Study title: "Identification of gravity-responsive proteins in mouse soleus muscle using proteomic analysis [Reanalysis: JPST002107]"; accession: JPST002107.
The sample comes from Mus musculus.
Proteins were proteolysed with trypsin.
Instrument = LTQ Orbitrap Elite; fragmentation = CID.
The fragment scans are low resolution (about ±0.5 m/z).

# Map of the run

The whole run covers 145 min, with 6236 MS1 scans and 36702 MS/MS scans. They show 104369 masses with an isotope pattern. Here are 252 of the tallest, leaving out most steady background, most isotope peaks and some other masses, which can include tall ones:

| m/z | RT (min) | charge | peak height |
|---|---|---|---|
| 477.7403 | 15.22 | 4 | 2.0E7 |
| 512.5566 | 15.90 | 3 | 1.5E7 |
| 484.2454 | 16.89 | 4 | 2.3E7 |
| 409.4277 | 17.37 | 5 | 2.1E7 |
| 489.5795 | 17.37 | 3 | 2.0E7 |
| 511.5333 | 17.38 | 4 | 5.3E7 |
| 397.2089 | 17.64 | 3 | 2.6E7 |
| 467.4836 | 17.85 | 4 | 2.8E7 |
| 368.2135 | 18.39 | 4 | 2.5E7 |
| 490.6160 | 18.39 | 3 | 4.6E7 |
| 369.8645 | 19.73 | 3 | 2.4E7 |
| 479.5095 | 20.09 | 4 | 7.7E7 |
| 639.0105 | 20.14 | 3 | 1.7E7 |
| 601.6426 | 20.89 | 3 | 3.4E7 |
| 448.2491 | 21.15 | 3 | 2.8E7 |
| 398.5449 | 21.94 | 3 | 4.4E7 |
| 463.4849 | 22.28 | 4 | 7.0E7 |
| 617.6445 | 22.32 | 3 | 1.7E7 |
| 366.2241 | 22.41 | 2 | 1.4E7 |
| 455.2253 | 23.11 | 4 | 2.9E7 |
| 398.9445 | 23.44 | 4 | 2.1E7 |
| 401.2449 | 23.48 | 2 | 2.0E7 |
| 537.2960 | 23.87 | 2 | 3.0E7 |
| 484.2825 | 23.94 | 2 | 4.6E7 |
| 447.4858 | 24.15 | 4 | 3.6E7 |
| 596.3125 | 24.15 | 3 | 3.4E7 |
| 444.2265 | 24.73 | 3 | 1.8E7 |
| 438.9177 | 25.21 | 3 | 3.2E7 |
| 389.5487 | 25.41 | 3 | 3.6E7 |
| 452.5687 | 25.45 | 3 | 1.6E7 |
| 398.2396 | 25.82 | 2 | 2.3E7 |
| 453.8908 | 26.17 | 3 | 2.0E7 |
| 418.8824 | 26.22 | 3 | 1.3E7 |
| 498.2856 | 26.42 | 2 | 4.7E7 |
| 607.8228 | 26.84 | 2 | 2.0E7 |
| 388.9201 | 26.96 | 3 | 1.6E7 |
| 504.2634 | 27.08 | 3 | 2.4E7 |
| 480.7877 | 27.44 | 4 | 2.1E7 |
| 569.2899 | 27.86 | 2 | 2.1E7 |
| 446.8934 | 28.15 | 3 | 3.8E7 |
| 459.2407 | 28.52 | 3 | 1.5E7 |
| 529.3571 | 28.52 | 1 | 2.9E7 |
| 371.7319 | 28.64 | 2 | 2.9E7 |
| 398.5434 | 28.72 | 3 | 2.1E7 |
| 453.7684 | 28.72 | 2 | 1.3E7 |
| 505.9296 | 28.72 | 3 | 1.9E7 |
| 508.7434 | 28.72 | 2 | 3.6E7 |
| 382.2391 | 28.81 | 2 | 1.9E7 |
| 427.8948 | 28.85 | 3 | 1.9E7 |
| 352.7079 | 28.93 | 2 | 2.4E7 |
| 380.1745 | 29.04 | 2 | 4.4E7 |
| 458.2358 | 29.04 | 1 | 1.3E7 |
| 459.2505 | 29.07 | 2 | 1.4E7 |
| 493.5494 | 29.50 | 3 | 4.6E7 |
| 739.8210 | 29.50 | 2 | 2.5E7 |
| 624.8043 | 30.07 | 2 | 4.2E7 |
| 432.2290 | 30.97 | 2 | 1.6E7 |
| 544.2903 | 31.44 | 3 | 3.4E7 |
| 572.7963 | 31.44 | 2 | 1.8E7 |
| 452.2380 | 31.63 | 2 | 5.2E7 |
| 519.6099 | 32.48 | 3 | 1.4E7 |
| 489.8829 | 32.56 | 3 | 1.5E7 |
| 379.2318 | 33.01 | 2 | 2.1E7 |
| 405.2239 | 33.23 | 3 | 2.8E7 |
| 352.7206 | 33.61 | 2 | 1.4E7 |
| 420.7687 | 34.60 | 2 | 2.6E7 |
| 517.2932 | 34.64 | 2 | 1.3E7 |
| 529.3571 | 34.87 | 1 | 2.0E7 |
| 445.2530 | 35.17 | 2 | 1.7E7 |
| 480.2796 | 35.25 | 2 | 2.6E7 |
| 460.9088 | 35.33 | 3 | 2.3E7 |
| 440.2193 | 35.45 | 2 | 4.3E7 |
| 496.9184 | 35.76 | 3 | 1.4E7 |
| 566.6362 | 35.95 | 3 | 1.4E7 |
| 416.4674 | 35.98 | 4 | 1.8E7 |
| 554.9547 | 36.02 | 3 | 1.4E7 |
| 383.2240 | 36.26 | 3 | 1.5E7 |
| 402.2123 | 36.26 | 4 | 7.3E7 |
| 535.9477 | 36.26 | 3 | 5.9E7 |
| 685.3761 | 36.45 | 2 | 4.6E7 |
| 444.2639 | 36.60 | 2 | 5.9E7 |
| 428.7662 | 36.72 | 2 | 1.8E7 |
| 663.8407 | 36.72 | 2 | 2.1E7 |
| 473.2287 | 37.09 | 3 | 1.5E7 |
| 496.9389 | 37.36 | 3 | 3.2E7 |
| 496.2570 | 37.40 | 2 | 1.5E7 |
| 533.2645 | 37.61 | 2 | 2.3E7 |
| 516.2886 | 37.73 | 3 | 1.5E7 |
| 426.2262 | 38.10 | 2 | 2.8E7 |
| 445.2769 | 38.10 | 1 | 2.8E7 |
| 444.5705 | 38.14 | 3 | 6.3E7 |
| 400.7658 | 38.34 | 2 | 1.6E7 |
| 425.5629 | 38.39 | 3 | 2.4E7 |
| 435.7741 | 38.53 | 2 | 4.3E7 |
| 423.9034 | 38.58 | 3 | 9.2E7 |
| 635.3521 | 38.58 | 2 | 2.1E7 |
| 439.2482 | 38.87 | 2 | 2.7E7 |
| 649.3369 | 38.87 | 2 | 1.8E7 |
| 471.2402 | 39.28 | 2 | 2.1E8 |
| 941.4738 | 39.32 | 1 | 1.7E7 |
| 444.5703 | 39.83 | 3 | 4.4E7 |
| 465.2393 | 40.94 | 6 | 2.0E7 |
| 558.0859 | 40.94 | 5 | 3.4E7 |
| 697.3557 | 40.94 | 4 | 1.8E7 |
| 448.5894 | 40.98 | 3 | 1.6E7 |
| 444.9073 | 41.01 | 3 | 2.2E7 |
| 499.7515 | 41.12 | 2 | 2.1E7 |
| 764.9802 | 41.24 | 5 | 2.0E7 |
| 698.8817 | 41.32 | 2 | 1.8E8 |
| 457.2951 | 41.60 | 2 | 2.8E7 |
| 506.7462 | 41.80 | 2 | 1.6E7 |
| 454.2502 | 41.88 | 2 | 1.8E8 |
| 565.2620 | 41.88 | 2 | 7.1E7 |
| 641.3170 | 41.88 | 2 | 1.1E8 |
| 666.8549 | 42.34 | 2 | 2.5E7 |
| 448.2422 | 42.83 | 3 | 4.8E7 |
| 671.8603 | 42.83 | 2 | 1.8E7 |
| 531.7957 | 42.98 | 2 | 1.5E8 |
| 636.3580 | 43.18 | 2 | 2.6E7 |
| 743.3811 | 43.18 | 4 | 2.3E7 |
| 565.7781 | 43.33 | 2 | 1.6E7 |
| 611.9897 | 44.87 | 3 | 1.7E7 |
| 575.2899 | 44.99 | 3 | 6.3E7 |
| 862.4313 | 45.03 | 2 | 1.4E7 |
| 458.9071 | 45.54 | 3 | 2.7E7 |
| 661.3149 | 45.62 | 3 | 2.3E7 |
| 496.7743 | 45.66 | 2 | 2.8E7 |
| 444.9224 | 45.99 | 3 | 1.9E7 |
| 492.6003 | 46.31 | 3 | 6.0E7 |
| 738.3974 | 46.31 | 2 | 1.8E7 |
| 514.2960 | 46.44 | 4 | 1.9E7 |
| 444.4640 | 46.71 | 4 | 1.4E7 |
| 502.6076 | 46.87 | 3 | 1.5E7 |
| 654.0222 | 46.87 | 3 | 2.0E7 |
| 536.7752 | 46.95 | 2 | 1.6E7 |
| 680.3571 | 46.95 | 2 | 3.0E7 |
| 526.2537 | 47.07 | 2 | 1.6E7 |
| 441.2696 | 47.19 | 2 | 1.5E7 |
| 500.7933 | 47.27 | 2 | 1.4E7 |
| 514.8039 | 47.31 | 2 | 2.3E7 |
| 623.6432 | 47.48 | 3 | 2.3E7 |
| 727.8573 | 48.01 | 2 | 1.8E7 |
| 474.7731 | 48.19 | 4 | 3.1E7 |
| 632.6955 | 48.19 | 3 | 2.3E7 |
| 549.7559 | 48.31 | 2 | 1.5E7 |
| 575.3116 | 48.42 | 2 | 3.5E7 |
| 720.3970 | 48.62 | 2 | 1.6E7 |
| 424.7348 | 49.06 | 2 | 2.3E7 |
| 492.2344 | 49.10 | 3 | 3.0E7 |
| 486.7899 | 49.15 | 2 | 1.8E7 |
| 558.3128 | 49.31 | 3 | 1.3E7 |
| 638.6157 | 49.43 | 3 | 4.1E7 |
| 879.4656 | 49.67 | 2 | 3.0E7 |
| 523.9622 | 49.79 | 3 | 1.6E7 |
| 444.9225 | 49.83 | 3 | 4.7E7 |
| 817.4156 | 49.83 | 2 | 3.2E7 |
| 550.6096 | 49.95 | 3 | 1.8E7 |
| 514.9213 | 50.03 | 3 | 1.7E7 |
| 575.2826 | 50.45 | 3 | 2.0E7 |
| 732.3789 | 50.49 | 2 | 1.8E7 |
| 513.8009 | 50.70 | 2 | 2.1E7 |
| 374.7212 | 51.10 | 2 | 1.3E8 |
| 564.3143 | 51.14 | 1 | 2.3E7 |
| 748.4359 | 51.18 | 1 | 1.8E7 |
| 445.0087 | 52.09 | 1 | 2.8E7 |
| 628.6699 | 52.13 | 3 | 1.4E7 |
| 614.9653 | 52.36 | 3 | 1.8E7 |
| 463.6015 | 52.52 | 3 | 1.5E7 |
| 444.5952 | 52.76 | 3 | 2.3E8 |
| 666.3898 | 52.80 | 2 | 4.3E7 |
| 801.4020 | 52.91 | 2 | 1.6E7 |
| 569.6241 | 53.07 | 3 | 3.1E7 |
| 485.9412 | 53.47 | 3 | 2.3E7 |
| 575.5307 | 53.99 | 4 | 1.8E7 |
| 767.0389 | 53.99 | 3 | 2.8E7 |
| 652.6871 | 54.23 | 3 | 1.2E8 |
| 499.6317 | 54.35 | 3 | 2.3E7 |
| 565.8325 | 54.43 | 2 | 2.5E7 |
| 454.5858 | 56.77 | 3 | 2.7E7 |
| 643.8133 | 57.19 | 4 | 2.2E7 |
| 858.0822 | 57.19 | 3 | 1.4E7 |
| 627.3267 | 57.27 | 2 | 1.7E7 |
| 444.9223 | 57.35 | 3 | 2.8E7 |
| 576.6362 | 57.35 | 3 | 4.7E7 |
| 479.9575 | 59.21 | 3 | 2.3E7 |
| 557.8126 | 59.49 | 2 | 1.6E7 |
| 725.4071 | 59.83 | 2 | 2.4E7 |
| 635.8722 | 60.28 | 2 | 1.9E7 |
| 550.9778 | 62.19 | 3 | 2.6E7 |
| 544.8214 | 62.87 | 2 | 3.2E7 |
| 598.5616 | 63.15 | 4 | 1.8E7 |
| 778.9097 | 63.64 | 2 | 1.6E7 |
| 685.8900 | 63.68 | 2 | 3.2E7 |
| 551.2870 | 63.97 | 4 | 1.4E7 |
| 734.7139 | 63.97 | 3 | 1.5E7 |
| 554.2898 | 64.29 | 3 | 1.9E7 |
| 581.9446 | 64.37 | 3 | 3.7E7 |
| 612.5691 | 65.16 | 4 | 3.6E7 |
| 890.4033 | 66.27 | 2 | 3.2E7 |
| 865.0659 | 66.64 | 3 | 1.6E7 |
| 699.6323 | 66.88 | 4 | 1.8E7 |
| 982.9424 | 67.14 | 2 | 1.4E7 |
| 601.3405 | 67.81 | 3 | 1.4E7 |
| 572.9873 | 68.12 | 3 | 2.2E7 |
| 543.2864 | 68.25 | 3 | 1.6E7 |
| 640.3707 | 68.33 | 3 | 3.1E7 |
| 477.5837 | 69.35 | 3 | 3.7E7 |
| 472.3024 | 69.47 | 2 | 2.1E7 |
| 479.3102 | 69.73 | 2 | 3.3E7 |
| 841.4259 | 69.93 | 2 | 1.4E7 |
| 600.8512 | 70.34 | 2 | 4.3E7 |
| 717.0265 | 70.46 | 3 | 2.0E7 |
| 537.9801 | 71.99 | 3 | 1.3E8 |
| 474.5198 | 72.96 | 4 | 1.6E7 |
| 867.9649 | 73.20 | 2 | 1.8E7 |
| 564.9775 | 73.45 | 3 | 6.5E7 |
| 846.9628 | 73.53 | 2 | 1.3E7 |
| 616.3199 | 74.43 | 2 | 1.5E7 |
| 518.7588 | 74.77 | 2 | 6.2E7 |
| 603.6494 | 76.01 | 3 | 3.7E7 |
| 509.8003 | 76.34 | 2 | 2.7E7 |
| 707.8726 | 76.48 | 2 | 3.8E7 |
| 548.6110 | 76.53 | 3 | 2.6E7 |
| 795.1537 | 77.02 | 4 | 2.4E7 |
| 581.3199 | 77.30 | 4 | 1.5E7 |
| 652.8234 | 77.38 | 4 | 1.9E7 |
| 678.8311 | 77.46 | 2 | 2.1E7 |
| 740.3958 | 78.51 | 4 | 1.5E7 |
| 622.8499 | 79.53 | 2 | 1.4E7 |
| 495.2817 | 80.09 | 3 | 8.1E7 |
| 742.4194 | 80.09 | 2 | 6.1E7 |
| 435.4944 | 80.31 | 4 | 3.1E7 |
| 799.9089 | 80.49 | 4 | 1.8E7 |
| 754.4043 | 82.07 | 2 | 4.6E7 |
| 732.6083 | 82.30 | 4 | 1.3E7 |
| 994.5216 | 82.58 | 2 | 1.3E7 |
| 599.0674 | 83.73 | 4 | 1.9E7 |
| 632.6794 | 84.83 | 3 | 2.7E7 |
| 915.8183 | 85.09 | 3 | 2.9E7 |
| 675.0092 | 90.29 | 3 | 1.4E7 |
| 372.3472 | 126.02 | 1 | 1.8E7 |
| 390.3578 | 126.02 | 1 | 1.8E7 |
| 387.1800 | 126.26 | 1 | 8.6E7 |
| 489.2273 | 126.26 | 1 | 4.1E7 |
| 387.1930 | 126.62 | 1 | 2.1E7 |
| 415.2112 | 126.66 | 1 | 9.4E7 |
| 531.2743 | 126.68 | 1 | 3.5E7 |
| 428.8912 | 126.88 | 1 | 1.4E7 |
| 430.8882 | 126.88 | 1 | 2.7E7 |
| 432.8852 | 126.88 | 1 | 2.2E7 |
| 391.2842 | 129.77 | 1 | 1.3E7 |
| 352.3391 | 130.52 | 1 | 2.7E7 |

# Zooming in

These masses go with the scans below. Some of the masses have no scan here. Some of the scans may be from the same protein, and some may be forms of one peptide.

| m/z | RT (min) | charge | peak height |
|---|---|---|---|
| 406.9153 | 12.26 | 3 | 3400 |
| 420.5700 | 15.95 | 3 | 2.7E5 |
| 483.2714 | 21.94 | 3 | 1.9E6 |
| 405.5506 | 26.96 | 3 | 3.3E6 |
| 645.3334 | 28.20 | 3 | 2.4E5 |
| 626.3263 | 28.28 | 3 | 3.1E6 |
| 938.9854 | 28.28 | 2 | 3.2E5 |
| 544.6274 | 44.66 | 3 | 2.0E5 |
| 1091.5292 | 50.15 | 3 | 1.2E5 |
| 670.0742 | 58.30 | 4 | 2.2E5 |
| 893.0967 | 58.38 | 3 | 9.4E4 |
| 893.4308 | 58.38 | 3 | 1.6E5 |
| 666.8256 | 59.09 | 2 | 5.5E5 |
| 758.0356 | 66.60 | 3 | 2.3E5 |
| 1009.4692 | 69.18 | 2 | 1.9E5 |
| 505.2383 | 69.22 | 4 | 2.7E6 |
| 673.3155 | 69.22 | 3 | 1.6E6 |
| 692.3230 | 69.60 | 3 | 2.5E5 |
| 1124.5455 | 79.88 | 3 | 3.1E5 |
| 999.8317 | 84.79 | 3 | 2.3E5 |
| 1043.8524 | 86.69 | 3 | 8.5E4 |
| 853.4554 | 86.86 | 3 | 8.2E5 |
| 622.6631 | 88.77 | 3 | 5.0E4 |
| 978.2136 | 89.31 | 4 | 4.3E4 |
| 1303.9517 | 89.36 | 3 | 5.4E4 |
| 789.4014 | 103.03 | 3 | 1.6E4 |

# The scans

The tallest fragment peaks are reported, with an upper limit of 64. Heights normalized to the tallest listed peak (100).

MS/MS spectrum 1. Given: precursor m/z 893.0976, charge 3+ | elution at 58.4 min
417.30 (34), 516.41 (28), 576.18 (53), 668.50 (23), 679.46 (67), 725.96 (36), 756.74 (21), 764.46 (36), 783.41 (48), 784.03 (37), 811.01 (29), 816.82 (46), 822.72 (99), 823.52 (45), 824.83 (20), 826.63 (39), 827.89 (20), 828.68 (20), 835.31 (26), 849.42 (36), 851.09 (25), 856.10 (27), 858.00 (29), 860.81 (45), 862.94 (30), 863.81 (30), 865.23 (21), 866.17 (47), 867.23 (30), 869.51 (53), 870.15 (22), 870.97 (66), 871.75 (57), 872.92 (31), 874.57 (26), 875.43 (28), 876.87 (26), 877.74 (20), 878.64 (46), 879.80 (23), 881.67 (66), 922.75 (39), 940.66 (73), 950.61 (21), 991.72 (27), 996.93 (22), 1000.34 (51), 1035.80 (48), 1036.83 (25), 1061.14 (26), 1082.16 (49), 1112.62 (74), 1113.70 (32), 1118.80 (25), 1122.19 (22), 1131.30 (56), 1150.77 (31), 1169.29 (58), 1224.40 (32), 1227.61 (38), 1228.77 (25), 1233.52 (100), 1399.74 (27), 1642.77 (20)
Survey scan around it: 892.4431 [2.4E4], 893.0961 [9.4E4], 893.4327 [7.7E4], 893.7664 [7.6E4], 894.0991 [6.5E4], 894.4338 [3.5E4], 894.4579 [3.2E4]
Peak annotations: y3 +IER at 417.30; y4 +V at 516.41; y5 +Y at 679.46; y6 +F at 826.63; y7 +N at 940.66; y9 +GD at 1112.62; y10 +D at 1227.61; y12 +GD at 1399.74; y13^2 +Q at 764.46; y14 +D at 1642.77; y15^2 +I at 878.64; y17^2 +HV at 996.93; y18^2 +E at 1061.14; y19^2 +D at 1118.80; y20^2 +T at 1169.29; y21^2 +K at 1233.52; b8 at 922.75; b9 +I at 1035.80; b10 +D at 1150.77; b10^2 at 576.18; b13^2 +QGD at 725.96; b14^2 +D at 783.41; b16^2 +GD at 869.51; b18^2 +NF at 1000.34; b20^2 +YV at 1131.30; b22^3 +IE at 835.31; b20-18^2 at 1122.19; b12^2 or b6-18 at 668.50; b9 M+1 at 1036.83; y9 M+1 at 1113.70; y10 M+1 at 1228.77
Proposed peptide: IVKTDEHVIDQGDDGDNFYVIER [0.99]
Protein: cAMP-dependent protein kinase type II-alpha regulatory subunit (Prkar2a, P12367)

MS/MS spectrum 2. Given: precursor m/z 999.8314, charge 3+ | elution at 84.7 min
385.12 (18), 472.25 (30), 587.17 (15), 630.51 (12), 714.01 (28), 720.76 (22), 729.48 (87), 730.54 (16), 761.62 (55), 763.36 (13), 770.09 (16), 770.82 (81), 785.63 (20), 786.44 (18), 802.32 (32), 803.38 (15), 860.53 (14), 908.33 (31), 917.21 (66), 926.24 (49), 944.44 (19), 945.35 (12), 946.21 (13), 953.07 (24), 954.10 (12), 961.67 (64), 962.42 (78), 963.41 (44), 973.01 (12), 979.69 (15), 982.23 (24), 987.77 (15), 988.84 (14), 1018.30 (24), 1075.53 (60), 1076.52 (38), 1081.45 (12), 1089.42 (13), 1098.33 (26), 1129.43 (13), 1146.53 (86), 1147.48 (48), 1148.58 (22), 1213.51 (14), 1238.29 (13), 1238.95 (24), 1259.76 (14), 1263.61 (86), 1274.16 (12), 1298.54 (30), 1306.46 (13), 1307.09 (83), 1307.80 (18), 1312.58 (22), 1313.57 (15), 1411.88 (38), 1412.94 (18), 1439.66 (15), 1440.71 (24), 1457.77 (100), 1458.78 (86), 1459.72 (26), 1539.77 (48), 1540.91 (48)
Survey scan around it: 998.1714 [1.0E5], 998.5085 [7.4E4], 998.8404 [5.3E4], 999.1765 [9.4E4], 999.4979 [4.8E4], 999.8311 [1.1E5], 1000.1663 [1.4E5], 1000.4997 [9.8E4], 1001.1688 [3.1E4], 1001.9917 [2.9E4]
Peak annotations: y3 +PLR at 385.12; y4 +S at 472.25; y5 +D at 587.17; y7 +NT at 802.32; y8 +C(cam) at 962.42; y9 +L at 1075.53; y10 +A at 1146.53; y11 +I at 1259.76; y11^2 at 630.51; y13 +PT at 1457.77; y13^2 at 729.48; b7 at 763.36; b11 at 1213.51; b12 +V at 1312.58; b13^2 +N at 714.01; b14 +L at 1539.77; b14^2 at 770.82; b17^2 +PTI at 926.24; b18^2 +A at 961.67; b19^2 +L at 1018.30; b20^2 +C(cam) at 1098.33; b24^2 at 1307.09; b26^2 +PL at 1411.88; y8-18 at 944.44; y13-17 at 1440.71; b16-18^2 at 860.53; y7 M+1 at 803.38; y9 M+1 at 1076.52; y10 M+1 at 1147.48; b12 M+1 at 1313.57; y13 M+1 at 1458.78; b14 M+1 at 1540.91
Proposed peptide: ADHQPLTEASYVNLPTIALC(cam)NTDSPLR at M+1 [0.80]
Protein: Small ribosomal subunit protein uS2 (Rpsa, P14206), if the peptide is right

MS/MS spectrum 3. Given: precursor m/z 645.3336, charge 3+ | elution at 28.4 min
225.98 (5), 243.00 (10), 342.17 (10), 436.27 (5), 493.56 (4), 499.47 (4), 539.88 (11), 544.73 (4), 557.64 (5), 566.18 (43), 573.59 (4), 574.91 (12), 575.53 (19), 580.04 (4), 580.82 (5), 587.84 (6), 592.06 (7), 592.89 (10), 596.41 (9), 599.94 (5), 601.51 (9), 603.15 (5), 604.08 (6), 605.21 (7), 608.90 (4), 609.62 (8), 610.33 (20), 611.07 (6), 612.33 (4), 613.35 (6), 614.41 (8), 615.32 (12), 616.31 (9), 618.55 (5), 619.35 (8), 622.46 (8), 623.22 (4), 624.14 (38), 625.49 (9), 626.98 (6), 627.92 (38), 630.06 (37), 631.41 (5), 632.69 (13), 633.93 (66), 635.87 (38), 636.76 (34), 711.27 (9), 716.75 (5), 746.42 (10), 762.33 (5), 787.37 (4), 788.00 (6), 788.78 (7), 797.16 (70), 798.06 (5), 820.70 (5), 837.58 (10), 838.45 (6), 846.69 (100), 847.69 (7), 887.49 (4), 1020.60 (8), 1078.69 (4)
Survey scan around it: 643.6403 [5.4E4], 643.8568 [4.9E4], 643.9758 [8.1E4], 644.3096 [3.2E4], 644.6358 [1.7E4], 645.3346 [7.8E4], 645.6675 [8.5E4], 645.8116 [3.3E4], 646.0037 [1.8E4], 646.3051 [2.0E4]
Peak annotations: y5 at 575.53; y13^2 at 711.27; y14^2 +A at 746.42; y15^2 +T at 797.16; y16^2 +V at 846.69; b2 +NQ at 243.00; b3 +V at 342.17; b6 +TAT at 615.32; b8^2 +K(cam)A at 436.27; b11^2 +DGS at 566.18; y7-17 at 787.37; y16-18^2 at 837.58
Proposed peptide: NQVTATK(cam)ADGSTQVIDTK [0.50]; else NQVTATKAD(cam)GSTQVIDTK [0.15]
Same sequence; the site is what is uncertain.
Protein: Dihydrolipoyl dehydrogenase, mitochondrial (Dld, O08749), if the peptide is right

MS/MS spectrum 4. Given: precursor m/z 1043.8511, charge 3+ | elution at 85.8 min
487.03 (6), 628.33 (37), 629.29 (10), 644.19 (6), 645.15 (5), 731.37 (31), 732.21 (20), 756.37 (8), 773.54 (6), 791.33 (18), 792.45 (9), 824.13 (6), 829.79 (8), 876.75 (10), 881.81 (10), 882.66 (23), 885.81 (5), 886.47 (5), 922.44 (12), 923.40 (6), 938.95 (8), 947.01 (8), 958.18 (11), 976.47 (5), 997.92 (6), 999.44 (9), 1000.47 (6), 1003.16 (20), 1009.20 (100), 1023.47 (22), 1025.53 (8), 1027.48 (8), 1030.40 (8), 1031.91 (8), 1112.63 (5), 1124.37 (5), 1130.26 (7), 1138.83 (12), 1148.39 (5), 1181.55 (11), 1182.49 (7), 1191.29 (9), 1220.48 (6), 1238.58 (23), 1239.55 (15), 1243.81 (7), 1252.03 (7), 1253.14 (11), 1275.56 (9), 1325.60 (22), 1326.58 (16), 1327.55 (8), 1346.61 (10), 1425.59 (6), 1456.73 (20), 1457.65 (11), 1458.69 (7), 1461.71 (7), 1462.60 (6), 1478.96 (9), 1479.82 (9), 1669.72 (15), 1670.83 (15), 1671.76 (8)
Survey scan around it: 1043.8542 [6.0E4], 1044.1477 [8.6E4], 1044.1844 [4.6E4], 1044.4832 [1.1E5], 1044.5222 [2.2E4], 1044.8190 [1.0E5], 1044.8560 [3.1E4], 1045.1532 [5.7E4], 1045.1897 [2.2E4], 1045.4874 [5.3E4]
Peak annotations: y6 at 628.33; y7 +Y at 791.33; y8 +M at 922.44; y9 +T at 1023.47; y11 +GT at 1181.55; y12 +G at 1238.58; y13 +S at 1325.60; b18^2 at 1003.16; y12-18 at 1220.48; b6-17 at 756.37; b8-17 at 999.44; b9-17 at 1112.63; b10-17 at 1275.56; b11-17 at 1346.61; y6 M+1 at 629.29; y7 M+1 at 792.45; y8 M+1 at 923.40; y11 M+1 at 1182.49; y12 M+1 at 1239.55; y13 M+1 at 1326.58
Proposed peptide: C(cam)DIDIRKDLYANNVLSGGTTMYPGIADR at M+1 [0.90]

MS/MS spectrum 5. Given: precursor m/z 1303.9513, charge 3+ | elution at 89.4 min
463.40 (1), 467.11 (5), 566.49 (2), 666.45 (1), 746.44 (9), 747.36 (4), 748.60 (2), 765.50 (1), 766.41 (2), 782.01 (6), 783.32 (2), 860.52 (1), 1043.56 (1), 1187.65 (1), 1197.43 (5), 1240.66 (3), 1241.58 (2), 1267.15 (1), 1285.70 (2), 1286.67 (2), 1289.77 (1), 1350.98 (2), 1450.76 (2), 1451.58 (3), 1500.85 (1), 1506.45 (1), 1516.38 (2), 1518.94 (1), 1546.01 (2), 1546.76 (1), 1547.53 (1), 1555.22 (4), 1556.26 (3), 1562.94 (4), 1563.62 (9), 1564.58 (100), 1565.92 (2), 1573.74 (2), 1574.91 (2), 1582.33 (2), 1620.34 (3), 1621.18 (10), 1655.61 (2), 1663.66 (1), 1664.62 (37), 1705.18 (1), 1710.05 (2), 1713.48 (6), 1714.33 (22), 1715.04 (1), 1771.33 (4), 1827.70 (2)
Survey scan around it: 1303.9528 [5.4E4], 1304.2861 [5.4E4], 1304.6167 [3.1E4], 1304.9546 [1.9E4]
Peak annotations: y7 at 746.44; y14 at 1562.94; y14^2 at 782.01; y25^2 at 1450.76; y27^2 +PE at 1563.62; y28^2 +L at 1620.34; y30^2 +VS at 1713.48; b5-17 at 467.11; b8-17 at 766.41; y7 M+1 at 747.36
Proposed peptide: QGANIVSLPEC(cam)FNSPYGTTYFPDYAEKIPGESTQK at M+1 [0.90]
Protein: Omega-amidase NIT2 (Nit2, Q9JHW2)

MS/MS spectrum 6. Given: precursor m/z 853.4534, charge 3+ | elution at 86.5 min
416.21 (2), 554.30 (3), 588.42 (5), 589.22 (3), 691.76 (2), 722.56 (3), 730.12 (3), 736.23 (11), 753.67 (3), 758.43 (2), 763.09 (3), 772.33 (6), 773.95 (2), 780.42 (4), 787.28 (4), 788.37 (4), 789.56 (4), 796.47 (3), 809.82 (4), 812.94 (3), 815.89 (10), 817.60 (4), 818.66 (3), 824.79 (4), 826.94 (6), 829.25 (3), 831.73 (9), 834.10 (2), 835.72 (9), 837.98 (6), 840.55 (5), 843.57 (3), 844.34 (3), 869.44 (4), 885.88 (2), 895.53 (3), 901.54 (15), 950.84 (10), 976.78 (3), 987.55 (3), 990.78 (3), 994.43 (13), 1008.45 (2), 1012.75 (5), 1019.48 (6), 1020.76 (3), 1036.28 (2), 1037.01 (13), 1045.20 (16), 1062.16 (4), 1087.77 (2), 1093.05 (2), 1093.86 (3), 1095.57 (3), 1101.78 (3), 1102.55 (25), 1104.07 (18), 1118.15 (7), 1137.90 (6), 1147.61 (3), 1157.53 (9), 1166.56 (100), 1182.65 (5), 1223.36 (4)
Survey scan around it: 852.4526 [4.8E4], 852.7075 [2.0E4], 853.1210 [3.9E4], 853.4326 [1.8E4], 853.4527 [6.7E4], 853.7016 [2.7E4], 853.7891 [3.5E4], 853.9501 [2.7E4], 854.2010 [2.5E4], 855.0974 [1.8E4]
Peak annotations: none
Proposed peptide: no confident match

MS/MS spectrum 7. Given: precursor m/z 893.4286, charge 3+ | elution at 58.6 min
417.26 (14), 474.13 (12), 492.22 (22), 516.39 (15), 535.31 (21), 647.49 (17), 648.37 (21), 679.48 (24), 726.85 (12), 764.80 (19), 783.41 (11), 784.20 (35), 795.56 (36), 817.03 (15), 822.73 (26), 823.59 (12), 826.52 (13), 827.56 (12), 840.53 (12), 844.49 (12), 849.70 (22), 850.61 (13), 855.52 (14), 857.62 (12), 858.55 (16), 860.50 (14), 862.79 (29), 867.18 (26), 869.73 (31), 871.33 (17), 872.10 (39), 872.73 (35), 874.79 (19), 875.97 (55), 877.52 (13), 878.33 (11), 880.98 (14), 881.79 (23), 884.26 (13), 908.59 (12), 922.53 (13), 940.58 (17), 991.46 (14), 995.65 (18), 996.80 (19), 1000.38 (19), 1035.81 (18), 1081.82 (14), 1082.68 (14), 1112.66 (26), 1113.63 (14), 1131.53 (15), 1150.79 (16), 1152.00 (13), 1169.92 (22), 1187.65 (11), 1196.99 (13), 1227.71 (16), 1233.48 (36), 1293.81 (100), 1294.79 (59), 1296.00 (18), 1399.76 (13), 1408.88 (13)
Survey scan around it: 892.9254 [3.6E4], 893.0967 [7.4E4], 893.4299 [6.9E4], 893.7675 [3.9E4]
Peak annotations: y3 +IER at 417.26; y4 +V at 516.39; y5 +Y at 679.48; y6 +F at 826.52; y7 +N at 940.58; y9 +GD at 1112.66; y10 +D at 1227.71; y12 +GD at 1399.76; y13^2 +Q at 764.80; y17^2 at 996.80; y21^2 at 1233.48; b9 at 1035.81; b10 +D at 1150.79; b14^2 at 783.41; b16^2 +GD at 869.73; b18^2 +NF at 1000.38; b19^2 +Y at 1081.82; b21^2 +VI at 1187.65; a7 at 795.56; b8 or y7-18 at 922.53; y9 M+1 at 1113.63
Proposed peptide: IVKTDEHVIDQGDDGDNFYVIER at M+1 [0.45]; else IVKTDEHVIDQ(deam)GDDGDNFYVIER [0.35]
A deamidated peptide is hard to tell from a heavier isotope of the unmodified one.
Protein: cAMP-dependent protein kinase type II-alpha regulatory subunit (Prkar2a, P12367), if the peptide is right

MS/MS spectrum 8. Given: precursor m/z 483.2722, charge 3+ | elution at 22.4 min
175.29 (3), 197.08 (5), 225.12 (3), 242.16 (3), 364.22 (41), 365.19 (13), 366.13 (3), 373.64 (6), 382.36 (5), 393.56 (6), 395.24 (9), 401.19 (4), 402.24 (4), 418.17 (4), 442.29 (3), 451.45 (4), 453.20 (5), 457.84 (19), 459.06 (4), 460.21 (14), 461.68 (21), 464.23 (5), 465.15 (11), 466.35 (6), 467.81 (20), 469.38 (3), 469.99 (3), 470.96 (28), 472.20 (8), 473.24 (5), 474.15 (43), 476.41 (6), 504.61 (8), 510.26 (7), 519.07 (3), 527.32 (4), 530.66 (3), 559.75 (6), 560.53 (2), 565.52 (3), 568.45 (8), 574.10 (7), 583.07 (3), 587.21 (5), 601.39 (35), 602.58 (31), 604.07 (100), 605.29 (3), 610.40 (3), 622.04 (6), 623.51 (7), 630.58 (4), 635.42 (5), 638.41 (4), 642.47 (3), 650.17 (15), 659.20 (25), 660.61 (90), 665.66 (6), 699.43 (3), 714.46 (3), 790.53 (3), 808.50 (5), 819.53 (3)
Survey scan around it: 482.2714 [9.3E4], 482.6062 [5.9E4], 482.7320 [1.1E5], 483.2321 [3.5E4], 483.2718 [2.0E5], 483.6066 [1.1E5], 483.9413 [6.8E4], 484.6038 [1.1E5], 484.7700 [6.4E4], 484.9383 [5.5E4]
Peak annotations: y3 +GYR at 395.24; y4 +D at 510.26; y5 +K at 638.41; y7 +GL at 808.50; y11^2 at 604.07; y12^2 +I at 660.61; b2 +KI at 242.16; y8-17^2 or y8-18^2 at 460.21
Proposed peptide: KIAQAQGLKDGYR [0.99]
Protein: Adenosine 5'-monophosphoramidase HINT2 (Hint2, Q9D0S9)

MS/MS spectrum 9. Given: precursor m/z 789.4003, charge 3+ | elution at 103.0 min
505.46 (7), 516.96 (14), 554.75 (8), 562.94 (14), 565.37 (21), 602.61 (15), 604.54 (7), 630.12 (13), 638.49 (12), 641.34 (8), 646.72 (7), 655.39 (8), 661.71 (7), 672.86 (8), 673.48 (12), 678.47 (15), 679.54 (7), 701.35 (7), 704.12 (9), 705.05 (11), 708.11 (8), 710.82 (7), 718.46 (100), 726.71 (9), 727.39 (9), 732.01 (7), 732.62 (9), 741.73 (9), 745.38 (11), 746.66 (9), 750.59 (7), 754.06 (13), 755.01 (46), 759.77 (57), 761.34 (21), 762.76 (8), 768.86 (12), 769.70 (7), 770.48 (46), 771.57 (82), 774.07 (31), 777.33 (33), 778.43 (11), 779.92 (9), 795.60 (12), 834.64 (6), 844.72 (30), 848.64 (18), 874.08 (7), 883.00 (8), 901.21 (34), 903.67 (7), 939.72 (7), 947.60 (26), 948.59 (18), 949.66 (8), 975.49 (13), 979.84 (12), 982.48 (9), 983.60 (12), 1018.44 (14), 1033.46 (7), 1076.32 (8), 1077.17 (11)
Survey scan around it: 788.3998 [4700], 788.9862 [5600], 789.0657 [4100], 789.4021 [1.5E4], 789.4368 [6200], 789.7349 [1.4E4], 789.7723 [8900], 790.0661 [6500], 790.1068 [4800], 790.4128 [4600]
Peak annotations: y5 at 565.37; y6 +I at 678.47; y7 +V at 777.33; y8 +A at 848.64; y9 +V at 947.60; b6 at 718.46; b9 +MAI at 1033.46; b14^2 at 795.60; b15^2 +V at 844.72; b16^2 +I at 901.21; y14^2 or b13^2 at 759.77; y6 M+1 at 679.54; y7 M+1 at 778.43; y9 M+1 at 948.59
Proposed peptide: (cam)-QGQYSPMAIEEQVAVIYAGVR [0.30]
Protein: ATP synthase F(1) complex subunit alpha, mitochondrial (Atp5f1a, Q03265), if the peptide is right

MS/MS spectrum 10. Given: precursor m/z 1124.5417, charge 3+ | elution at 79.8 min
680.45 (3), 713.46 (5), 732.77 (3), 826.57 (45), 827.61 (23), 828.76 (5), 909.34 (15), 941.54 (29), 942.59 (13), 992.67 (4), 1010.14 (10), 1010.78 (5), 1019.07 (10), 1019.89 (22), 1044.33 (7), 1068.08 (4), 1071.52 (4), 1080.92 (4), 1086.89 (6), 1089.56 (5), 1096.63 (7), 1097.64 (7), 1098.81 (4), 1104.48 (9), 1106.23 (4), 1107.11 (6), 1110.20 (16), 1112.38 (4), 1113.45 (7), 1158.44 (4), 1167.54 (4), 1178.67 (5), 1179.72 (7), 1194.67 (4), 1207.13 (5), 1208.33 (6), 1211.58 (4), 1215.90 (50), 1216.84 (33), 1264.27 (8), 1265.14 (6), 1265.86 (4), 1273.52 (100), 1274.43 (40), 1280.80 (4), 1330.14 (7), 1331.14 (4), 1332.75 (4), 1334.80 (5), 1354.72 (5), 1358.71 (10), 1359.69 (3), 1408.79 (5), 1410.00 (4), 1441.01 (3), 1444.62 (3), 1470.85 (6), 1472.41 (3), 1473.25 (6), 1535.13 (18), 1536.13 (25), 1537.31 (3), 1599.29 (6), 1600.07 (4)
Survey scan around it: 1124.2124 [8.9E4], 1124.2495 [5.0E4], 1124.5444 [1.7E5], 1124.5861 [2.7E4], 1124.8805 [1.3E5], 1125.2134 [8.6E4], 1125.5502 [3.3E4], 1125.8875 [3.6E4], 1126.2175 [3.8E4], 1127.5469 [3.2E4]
Peak annotations: y6 at 713.46; y7 +L at 826.57; y8 +D at 941.54; y11 +EFD at 1332.75; y17^2 at 1019.07; y23^3 at 909.34; b21^2 at 1215.90; b22^2 +D at 1273.52; b23^2 +L at 1330.14; b27^2 at 1535.13; b28^2 +Q at 1599.29; y17-18^2 at 1010.14; y26-18^2 or y26-17^2 at 1536.13; y7 M+1 at 827.61
Proposed peptide: IGIFSEN(deam)EEVTDRAYTGREFDDLPLAEQR [0.35]
Protein: Sarcoplasmic/endoplasmic reticulum calcium ATPase 1 (Atp2a1, Q8R429), if the peptide is right

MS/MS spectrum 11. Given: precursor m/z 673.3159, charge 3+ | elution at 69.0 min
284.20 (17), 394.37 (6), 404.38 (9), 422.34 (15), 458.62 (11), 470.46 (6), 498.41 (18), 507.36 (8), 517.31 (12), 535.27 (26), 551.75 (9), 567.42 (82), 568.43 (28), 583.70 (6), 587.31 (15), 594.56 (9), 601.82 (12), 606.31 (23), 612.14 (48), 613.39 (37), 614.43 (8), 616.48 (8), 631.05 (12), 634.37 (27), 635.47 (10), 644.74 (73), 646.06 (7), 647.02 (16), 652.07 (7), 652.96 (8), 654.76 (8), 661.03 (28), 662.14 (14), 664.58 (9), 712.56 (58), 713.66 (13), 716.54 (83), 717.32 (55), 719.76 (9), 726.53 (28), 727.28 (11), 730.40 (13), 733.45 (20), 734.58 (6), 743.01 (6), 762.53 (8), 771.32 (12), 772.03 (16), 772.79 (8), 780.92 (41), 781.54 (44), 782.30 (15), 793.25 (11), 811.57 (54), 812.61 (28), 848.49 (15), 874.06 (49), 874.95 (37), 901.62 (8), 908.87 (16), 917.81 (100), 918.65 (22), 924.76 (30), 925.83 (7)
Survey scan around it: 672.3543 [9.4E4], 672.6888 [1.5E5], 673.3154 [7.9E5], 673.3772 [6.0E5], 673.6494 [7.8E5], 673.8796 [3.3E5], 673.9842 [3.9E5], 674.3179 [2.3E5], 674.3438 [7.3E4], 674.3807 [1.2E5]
Peak annotations: y4 at 470.46; y5 +P at 567.42; y5^2 at 284.20; y6 +Y at 730.40; y9^2 +RDW at 594.56; y11^2 +PF at 716.54; y12^2 +E at 780.92; y13^2 +W at 874.06; y14^2 +S at 917.81; y14^3 at 612.14; b5 at 587.31; b9^2 at 551.75; b11^2 +WY at 726.53; b10^2 or y15^3 at 644.74; y5 M+1 at 568.43
Proposed peptide: SPSWEPFRDWYPAHSR [0.99]
Protein: Heat shock protein beta-1 (Hspb1, P14602)

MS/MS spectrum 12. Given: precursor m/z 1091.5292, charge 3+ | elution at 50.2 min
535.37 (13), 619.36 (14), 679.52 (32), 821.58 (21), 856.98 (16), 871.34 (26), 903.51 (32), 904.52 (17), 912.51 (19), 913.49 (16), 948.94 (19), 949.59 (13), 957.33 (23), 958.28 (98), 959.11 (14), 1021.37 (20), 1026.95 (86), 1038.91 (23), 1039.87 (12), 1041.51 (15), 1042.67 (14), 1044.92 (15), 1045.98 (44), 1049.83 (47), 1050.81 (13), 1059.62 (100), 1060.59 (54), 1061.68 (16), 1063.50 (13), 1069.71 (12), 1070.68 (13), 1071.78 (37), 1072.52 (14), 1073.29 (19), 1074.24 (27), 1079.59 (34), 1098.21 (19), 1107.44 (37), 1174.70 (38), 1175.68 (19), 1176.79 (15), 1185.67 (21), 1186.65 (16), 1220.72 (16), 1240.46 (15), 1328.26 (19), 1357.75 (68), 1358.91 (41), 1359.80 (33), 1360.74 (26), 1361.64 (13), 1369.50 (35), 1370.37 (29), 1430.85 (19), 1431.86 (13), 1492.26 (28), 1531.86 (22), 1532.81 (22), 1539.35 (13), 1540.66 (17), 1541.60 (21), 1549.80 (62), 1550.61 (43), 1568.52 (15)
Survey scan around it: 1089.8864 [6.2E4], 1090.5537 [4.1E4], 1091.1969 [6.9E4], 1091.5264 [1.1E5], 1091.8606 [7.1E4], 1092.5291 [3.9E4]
Peak annotations: y5 at 619.36; y8 +ANV at 903.51; y10 +GV at 1059.62; y11 +D at 1174.70; y13 +GK at 1359.80; y14 +A at 1430.85; y15 +T at 1531.86; y21^2 at 1044.92; y26^2 at 1369.50; y30^3 at 1026.95; y31^2 +G at 1568.52; y31^3 at 1045.98; b6 at 535.37; b13 at 1357.75; b13^2 at 679.52; b22^2 at 1107.44; b30^2 at 1492.26; b31^2 +D at 1549.80; b9 or y19-18^2 at 949.59; b11 or b24^2 at 1185.67; y8 M+1 at 904.52; y10 M+1 at 1060.59; y11 M+1 at 1175.68; b13 M+1 at 1358.91; y13 M+1 at 1360.74; y14 M+1 at 1431.86; y15 M+1 at 1532.81
Proposed peptide: HGGPADEERHVGDLGN(deam)VTAGKDGVANVSIEDR [0.55]; else HGGPADEER(cit)HVGDLGNVTAGKDGVANVSIEDR [0.05]
Same sequence; the site is what is uncertain.
Protein: Superoxide dismutase [Cu-Zn] (Sod1, P08228), if the peptide is right

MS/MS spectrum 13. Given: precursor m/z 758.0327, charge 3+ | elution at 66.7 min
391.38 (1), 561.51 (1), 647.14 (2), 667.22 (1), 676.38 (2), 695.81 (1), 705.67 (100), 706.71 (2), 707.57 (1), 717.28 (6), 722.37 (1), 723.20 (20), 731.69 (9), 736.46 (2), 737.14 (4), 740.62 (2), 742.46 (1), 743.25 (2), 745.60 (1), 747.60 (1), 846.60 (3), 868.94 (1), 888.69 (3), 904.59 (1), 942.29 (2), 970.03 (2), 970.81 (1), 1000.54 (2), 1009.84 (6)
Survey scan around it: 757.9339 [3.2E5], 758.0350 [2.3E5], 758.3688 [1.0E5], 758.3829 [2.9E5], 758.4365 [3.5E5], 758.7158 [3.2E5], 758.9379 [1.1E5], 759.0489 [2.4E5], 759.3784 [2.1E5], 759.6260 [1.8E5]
Peak annotations: none
Proposed peptide: no peptide assigned

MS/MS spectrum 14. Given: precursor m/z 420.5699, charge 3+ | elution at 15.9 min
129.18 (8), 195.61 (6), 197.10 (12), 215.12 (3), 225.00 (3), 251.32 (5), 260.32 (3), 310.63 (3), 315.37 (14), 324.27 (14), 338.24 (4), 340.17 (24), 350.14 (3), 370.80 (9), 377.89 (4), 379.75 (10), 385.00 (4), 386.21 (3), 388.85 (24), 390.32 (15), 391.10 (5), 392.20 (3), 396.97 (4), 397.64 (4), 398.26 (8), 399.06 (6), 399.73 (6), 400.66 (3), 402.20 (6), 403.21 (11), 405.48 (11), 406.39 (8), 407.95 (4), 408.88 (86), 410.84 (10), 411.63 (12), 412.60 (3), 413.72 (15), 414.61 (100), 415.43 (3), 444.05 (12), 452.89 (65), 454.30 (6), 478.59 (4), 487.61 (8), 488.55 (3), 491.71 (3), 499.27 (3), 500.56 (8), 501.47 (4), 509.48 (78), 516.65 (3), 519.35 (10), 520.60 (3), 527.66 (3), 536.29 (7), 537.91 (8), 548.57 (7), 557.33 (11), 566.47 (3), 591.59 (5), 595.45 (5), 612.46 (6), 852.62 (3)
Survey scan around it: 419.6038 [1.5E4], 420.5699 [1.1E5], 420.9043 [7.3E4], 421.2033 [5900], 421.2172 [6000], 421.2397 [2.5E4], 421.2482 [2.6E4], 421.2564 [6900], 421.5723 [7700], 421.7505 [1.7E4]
Peak annotations: y6^2 at 379.75; y9^2 +MEL at 566.47; y6-18^2 at 370.80; y8^2 or b8^2 at 500.56; b9^2 or y9-18^2 at 557.33; prec-18^3 at 414.61
Proposed peptide: KMELQEIQLK [0.25]; else KMEIQEIQLK [0.25]
These differ only by I and L, which have the same mass.
Protein: Tropomyosin alpha-1 chain (Tpm1, P58771) (or a close relative), if the peptide is right

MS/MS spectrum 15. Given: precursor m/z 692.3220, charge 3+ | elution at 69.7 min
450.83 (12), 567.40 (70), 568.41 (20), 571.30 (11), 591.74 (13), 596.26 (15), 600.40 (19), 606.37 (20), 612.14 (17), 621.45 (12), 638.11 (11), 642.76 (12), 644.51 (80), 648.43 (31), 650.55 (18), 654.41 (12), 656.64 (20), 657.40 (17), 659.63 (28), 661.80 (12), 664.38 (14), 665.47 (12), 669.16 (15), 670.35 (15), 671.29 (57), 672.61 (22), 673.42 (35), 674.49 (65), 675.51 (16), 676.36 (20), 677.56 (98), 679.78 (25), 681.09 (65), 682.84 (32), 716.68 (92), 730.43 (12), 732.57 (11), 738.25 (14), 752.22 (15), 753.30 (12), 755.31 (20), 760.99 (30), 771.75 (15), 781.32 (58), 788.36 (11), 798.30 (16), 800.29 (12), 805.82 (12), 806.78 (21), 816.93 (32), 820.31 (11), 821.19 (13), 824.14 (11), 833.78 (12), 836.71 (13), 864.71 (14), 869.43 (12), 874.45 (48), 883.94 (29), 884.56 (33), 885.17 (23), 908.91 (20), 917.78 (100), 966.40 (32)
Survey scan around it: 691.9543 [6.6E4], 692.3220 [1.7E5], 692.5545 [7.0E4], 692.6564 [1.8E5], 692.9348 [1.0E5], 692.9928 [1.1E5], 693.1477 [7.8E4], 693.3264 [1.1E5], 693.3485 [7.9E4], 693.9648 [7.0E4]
Peak annotations: none
Proposed peptide: no confident match

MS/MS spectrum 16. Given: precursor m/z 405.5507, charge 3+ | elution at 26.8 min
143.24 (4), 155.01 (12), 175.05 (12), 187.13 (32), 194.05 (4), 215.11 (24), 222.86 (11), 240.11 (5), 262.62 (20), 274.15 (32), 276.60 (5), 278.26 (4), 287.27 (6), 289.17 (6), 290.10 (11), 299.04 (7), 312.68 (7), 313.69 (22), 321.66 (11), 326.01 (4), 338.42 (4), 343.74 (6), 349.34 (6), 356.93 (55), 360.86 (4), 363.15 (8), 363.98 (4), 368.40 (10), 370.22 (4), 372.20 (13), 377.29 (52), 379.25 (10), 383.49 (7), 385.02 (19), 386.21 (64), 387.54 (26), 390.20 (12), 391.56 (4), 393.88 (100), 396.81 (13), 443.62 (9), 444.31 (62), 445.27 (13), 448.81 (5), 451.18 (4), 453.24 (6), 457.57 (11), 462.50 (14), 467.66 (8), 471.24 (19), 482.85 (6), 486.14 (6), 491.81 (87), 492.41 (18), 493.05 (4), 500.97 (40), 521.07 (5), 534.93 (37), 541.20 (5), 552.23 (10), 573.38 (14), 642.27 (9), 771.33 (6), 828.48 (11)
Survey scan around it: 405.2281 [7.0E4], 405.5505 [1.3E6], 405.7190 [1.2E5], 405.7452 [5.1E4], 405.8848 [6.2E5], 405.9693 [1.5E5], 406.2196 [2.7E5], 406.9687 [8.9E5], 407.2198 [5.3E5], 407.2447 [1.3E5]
Peak annotations: y1 +R at 175.05; y2 +V at 274.15; y6^2 at 393.88; y7^2 +F at 467.66; b3^2 +(carb)-THF at 215.11; b5^2 +QR at 356.93; b6 +D at 828.48; b7^2 +L at 471.24; y3-17 at 370.22
Proposed peptide: (carb)-THFQRDLVR [0.50]
Protein: Tetratricopeptide repeat domain 6 (Ttc6, G3UYY4), if the peptide is right

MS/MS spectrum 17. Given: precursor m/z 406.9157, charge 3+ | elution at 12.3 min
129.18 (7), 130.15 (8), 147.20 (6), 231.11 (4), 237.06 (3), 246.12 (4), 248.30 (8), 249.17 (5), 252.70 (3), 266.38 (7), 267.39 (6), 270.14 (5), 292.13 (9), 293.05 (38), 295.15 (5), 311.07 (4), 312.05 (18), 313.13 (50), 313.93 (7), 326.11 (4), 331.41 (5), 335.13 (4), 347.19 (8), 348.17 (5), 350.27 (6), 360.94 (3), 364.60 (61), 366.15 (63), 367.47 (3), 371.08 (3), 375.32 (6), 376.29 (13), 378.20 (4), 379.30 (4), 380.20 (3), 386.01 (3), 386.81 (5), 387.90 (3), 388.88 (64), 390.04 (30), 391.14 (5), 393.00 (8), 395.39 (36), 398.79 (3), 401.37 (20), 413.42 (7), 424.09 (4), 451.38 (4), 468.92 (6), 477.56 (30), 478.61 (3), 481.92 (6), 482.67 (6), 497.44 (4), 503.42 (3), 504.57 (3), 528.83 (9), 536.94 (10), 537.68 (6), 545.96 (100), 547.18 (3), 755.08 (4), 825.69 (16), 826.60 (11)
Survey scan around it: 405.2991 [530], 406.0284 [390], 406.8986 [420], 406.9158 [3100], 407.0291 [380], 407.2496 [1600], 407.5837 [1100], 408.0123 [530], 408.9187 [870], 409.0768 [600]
Peak annotations: y1 +K at 147.20; y4 +VQE at 503.42; y7 +PPK at 825.69; y7^2 at 413.42; y8^2 +K at 477.56; y9^2 +H at 545.96; b3-18 at 376.29; a3 at 366.15; y6^2 or y9^3 at 364.60; b9^2 or y9-18^2 at 536.94; y7 M+1 at 826.60
Proposed peptide: KHKPPKVQEK [0.99]
Protein: Alpha-actinin-2 (Actn2, Q9JI91)

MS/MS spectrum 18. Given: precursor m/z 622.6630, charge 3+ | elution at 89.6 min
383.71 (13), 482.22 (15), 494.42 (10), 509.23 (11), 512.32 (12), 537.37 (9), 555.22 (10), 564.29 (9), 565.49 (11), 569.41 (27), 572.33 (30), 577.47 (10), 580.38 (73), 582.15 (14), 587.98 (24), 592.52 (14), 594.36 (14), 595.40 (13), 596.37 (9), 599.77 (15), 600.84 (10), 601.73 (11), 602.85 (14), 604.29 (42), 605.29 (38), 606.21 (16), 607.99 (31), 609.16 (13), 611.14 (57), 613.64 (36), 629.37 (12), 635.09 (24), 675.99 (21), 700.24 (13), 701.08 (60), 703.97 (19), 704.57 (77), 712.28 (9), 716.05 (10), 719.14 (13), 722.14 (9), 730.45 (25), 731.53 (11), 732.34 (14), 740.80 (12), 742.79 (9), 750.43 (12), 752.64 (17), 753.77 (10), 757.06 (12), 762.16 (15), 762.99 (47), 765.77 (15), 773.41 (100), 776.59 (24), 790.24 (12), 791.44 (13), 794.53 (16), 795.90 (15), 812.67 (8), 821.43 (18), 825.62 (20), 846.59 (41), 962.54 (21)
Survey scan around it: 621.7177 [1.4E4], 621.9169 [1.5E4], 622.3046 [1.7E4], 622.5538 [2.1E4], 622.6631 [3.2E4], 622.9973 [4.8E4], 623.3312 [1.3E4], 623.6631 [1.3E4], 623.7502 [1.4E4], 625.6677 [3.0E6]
Peak annotations: none
Proposed peptide: none found

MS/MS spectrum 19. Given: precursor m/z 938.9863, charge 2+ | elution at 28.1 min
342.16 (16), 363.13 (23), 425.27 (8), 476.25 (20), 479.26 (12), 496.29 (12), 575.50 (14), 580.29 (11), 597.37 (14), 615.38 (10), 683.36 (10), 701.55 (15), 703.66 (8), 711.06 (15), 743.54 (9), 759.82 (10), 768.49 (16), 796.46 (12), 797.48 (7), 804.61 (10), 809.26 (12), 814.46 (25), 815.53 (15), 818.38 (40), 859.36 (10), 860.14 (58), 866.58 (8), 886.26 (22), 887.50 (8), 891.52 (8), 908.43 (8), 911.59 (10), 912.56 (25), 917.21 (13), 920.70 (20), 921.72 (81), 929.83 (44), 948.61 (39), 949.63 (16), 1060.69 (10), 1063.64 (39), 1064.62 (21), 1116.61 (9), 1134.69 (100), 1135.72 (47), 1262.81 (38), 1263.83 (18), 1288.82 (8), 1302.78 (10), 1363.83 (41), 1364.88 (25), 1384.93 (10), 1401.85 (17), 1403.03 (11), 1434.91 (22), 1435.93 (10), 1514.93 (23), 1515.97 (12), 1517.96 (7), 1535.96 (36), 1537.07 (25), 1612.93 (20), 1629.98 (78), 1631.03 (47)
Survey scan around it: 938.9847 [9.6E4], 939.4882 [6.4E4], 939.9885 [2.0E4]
Peak annotations: y4 at 476.25; y5 +V at 575.50; y6 +Q at 703.66; y7 +T at 804.61; y8 +S at 891.52; y9 +G at 948.61; y10 +D at 1063.64; y11 +A at 1134.69; y12 +K at 1262.81; y13 +T at 1363.83; y14 +A at 1434.91; y15 +T at 1535.96; y15^2 at 768.49; y16^2 +V at 818.38; b3 +NQV at 342.16; b6 +TAT at 615.38; b7 +K at 743.54; b8 +A at 814.46; b13 at 1302.78; b14 +V at 1401.85; b14^2 at 701.55; b15 +I at 1514.93; b16 +D at 1629.98; y15-18 at 1517.96; b4-18 at 425.27; b5-18 at 496.29; b6-18 at 597.37; b8-18 at 796.46; b9-18 at 911.59; b9-17 at 912.56; b16-17 at 1612.93; prec-18^2 at 929.83; b8 M+1 at 815.53; y9 M+1 at 949.63; y10 M+1 at 1064.62; y11 M+1 at 1135.72; y12 M+1 at 1263.83; y13 M+1 at 1364.88; b14 M+1 at 1403.03; y14 M+1 at 1435.93; b15 M+1 at 1515.97; y15 M+1 at 1537.07; b16 M+1 at 1631.03
Proposed peptide: NQVTATKADGSTQVIDTK [0.99]
Protein: Dihydrolipoyl dehydrogenase, mitochondrial (Dld, O08749)

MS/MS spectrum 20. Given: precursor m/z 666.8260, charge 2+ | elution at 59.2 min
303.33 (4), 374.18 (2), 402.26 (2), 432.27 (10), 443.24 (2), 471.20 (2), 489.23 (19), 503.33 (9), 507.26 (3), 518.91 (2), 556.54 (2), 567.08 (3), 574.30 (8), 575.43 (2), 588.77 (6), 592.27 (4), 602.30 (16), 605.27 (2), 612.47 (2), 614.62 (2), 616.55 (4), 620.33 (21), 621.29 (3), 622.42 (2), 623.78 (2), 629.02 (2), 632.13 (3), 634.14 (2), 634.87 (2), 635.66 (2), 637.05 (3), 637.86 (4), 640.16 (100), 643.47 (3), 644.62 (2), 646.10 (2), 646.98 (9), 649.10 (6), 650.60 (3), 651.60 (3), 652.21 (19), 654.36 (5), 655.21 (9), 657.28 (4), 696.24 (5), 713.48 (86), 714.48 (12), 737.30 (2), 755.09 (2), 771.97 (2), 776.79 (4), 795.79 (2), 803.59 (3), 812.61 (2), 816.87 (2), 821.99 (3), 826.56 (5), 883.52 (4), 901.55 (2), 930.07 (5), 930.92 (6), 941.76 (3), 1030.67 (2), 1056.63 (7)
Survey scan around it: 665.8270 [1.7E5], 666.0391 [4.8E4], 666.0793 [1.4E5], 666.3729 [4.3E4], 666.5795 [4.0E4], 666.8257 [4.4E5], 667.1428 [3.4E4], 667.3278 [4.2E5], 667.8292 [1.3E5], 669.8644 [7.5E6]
Peak annotations: y2 +QR at 303.33; y3 +E at 432.27; y4 +A at 503.33; y5 +L at 616.55; y6 +P at 713.48; y7 +L at 826.56; y9 +DD at 1056.63; b4 at 507.26; b5 +L at 620.33; b8 +PLA at 901.55; b9 +E at 1030.67; b3-18 at 374.18; b4-18 at 489.23; b5-18 at 602.30; b8-18 at 883.52; b5 M+1 at 621.29; y6 M+1 at 714.48
Proposed peptide: EFDDLPLAEQR [0.99]
Protein: Sarcoplasmic/endoplasmic reticulum calcium ATPase 1 (Atp2a1, Q8R429)

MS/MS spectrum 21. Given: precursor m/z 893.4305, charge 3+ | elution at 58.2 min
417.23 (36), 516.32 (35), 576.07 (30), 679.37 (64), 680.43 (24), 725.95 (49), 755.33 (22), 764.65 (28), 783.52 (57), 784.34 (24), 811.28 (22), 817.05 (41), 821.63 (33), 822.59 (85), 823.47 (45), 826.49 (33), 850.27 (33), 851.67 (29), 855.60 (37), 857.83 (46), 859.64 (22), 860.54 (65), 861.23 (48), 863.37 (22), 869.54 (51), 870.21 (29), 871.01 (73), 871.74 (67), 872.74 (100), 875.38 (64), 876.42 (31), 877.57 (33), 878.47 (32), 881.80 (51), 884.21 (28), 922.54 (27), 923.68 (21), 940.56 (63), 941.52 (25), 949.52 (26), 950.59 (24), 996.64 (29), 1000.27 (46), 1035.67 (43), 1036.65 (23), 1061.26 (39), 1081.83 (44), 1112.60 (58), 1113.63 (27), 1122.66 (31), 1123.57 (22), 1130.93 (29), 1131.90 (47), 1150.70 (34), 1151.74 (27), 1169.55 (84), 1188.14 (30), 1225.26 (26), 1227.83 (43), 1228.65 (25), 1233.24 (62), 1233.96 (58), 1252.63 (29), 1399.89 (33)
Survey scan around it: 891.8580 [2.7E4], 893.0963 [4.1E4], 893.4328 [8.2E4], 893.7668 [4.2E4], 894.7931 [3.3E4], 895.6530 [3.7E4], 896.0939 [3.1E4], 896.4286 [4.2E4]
Peak annotations: y3 +IER at 417.23; y4 +V at 516.32; y5 +Y at 679.37; y6 +F at 826.49; y7 +N at 940.56; y9 +GD at 1112.60; y13^2 at 764.65; y17^2 at 996.64; y18^2 +E at 1061.26; y21^2 +KTD at 1233.24; y22^3 +V at 855.60; b8 at 922.54; b9 +I at 1035.67; b10 +D at 1150.70; b10^2 at 576.07; b13^2 +QGD at 725.95; b14^2 +D at 783.52; b16^2 +GD at 869.54; b18^2 +NF at 1000.27; b19^2 +Y at 1081.83; b20^2 +V at 1130.93; y5 M+1 at 680.43; y7 M+1 at 941.52; b9 M+1 at 1036.65; y9 M+1 at 1113.63; b10 M+1 at 1151.74
Proposed peptide: IVKTDEHVIDQGDDGDNFYVIER at M+1 [0.85]
Protein: cAMP-dependent protein kinase type II-alpha regulatory subunit (Prkar2a, P12367)

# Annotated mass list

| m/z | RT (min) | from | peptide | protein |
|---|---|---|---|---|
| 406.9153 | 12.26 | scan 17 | KHKPPKVQEK | Actn2 |
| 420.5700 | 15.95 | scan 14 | KMELQEIQLK (only a guess) | Tpm1 (or a close relative), if the peptide is right |
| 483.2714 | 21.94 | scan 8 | KIAQAQGLKDGYR | Hint2 |
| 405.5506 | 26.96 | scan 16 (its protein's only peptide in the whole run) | (carb)-THFQRDLVR (uncertain) | Ttc6, if the peptide is right (rests on one peptide) |
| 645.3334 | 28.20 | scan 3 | NQVTATK(cam)ADGSTQVIDTK (uncertain) | Dld, if the peptide is right |
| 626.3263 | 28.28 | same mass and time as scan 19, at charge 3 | NQVTATKADGSTQVIDTK | Dld |
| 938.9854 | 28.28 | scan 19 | NQVTATKADGSTQVIDTK | Dld |
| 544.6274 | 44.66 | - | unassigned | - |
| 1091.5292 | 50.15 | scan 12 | HGGPADEERHVGDLGN(deam)VTAGKDGVANVSIEDR (uncertain) | Sod1, if the peptide is right |
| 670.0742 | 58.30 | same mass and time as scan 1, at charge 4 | IVKTDEHVIDQGDDGDNFYVIER | Prkar2a |
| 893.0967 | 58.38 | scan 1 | IVKTDEHVIDQGDDGDNFYVIER | Prkar2a |
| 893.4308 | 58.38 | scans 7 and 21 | IVKTDEHVIDQGDDGDNFYVIER at M+1 | Prkar2a |
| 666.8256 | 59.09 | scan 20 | EFDDLPLAEQR | Atp2a1 |
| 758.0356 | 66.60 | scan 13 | unassigned | - |
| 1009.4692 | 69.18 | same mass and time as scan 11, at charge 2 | SPSWEPFRDWYPAHSR | Hspb1 |
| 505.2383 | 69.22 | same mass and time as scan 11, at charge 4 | SPSWEPFRDWYPAHSR | Hspb1 |
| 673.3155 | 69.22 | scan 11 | SPSWEPFRDWYPAHSR | Hspb1 |
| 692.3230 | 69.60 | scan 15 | unassigned | - |
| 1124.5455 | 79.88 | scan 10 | IGIFSEN(deam)EEVTDRAYTGREFDDLPLAEQR (only a guess) | Atp2a1, if the peptide is right |
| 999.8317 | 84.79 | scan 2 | ADHQPLTEASYVNLPTIALC(cam)NTDSPLR at M+1 (uncertain) | Rpsa, if the peptide is right |
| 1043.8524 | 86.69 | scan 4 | C(cam)DIDIRKDLYANNVLSGGTTMYPGIADR at M+1 | - |
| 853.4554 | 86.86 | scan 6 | unassigned | - |
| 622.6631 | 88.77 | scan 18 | unassigned | - |
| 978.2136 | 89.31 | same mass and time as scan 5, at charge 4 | QGANIVSLPEC(cam)FNSPYGTTYFPDYAEKIPGESTQK at M+1 | Nit2 |
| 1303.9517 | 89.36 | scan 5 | QGANIVSLPEC(cam)FNSPYGTTYFPDYAEKIPGESTQK at M+1 | Nit2 |
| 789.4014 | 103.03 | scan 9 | (cam)-QGQYSPMAIEEQVAVIYAGVR (only a guess) | Atp5f1a, if the peptide is right |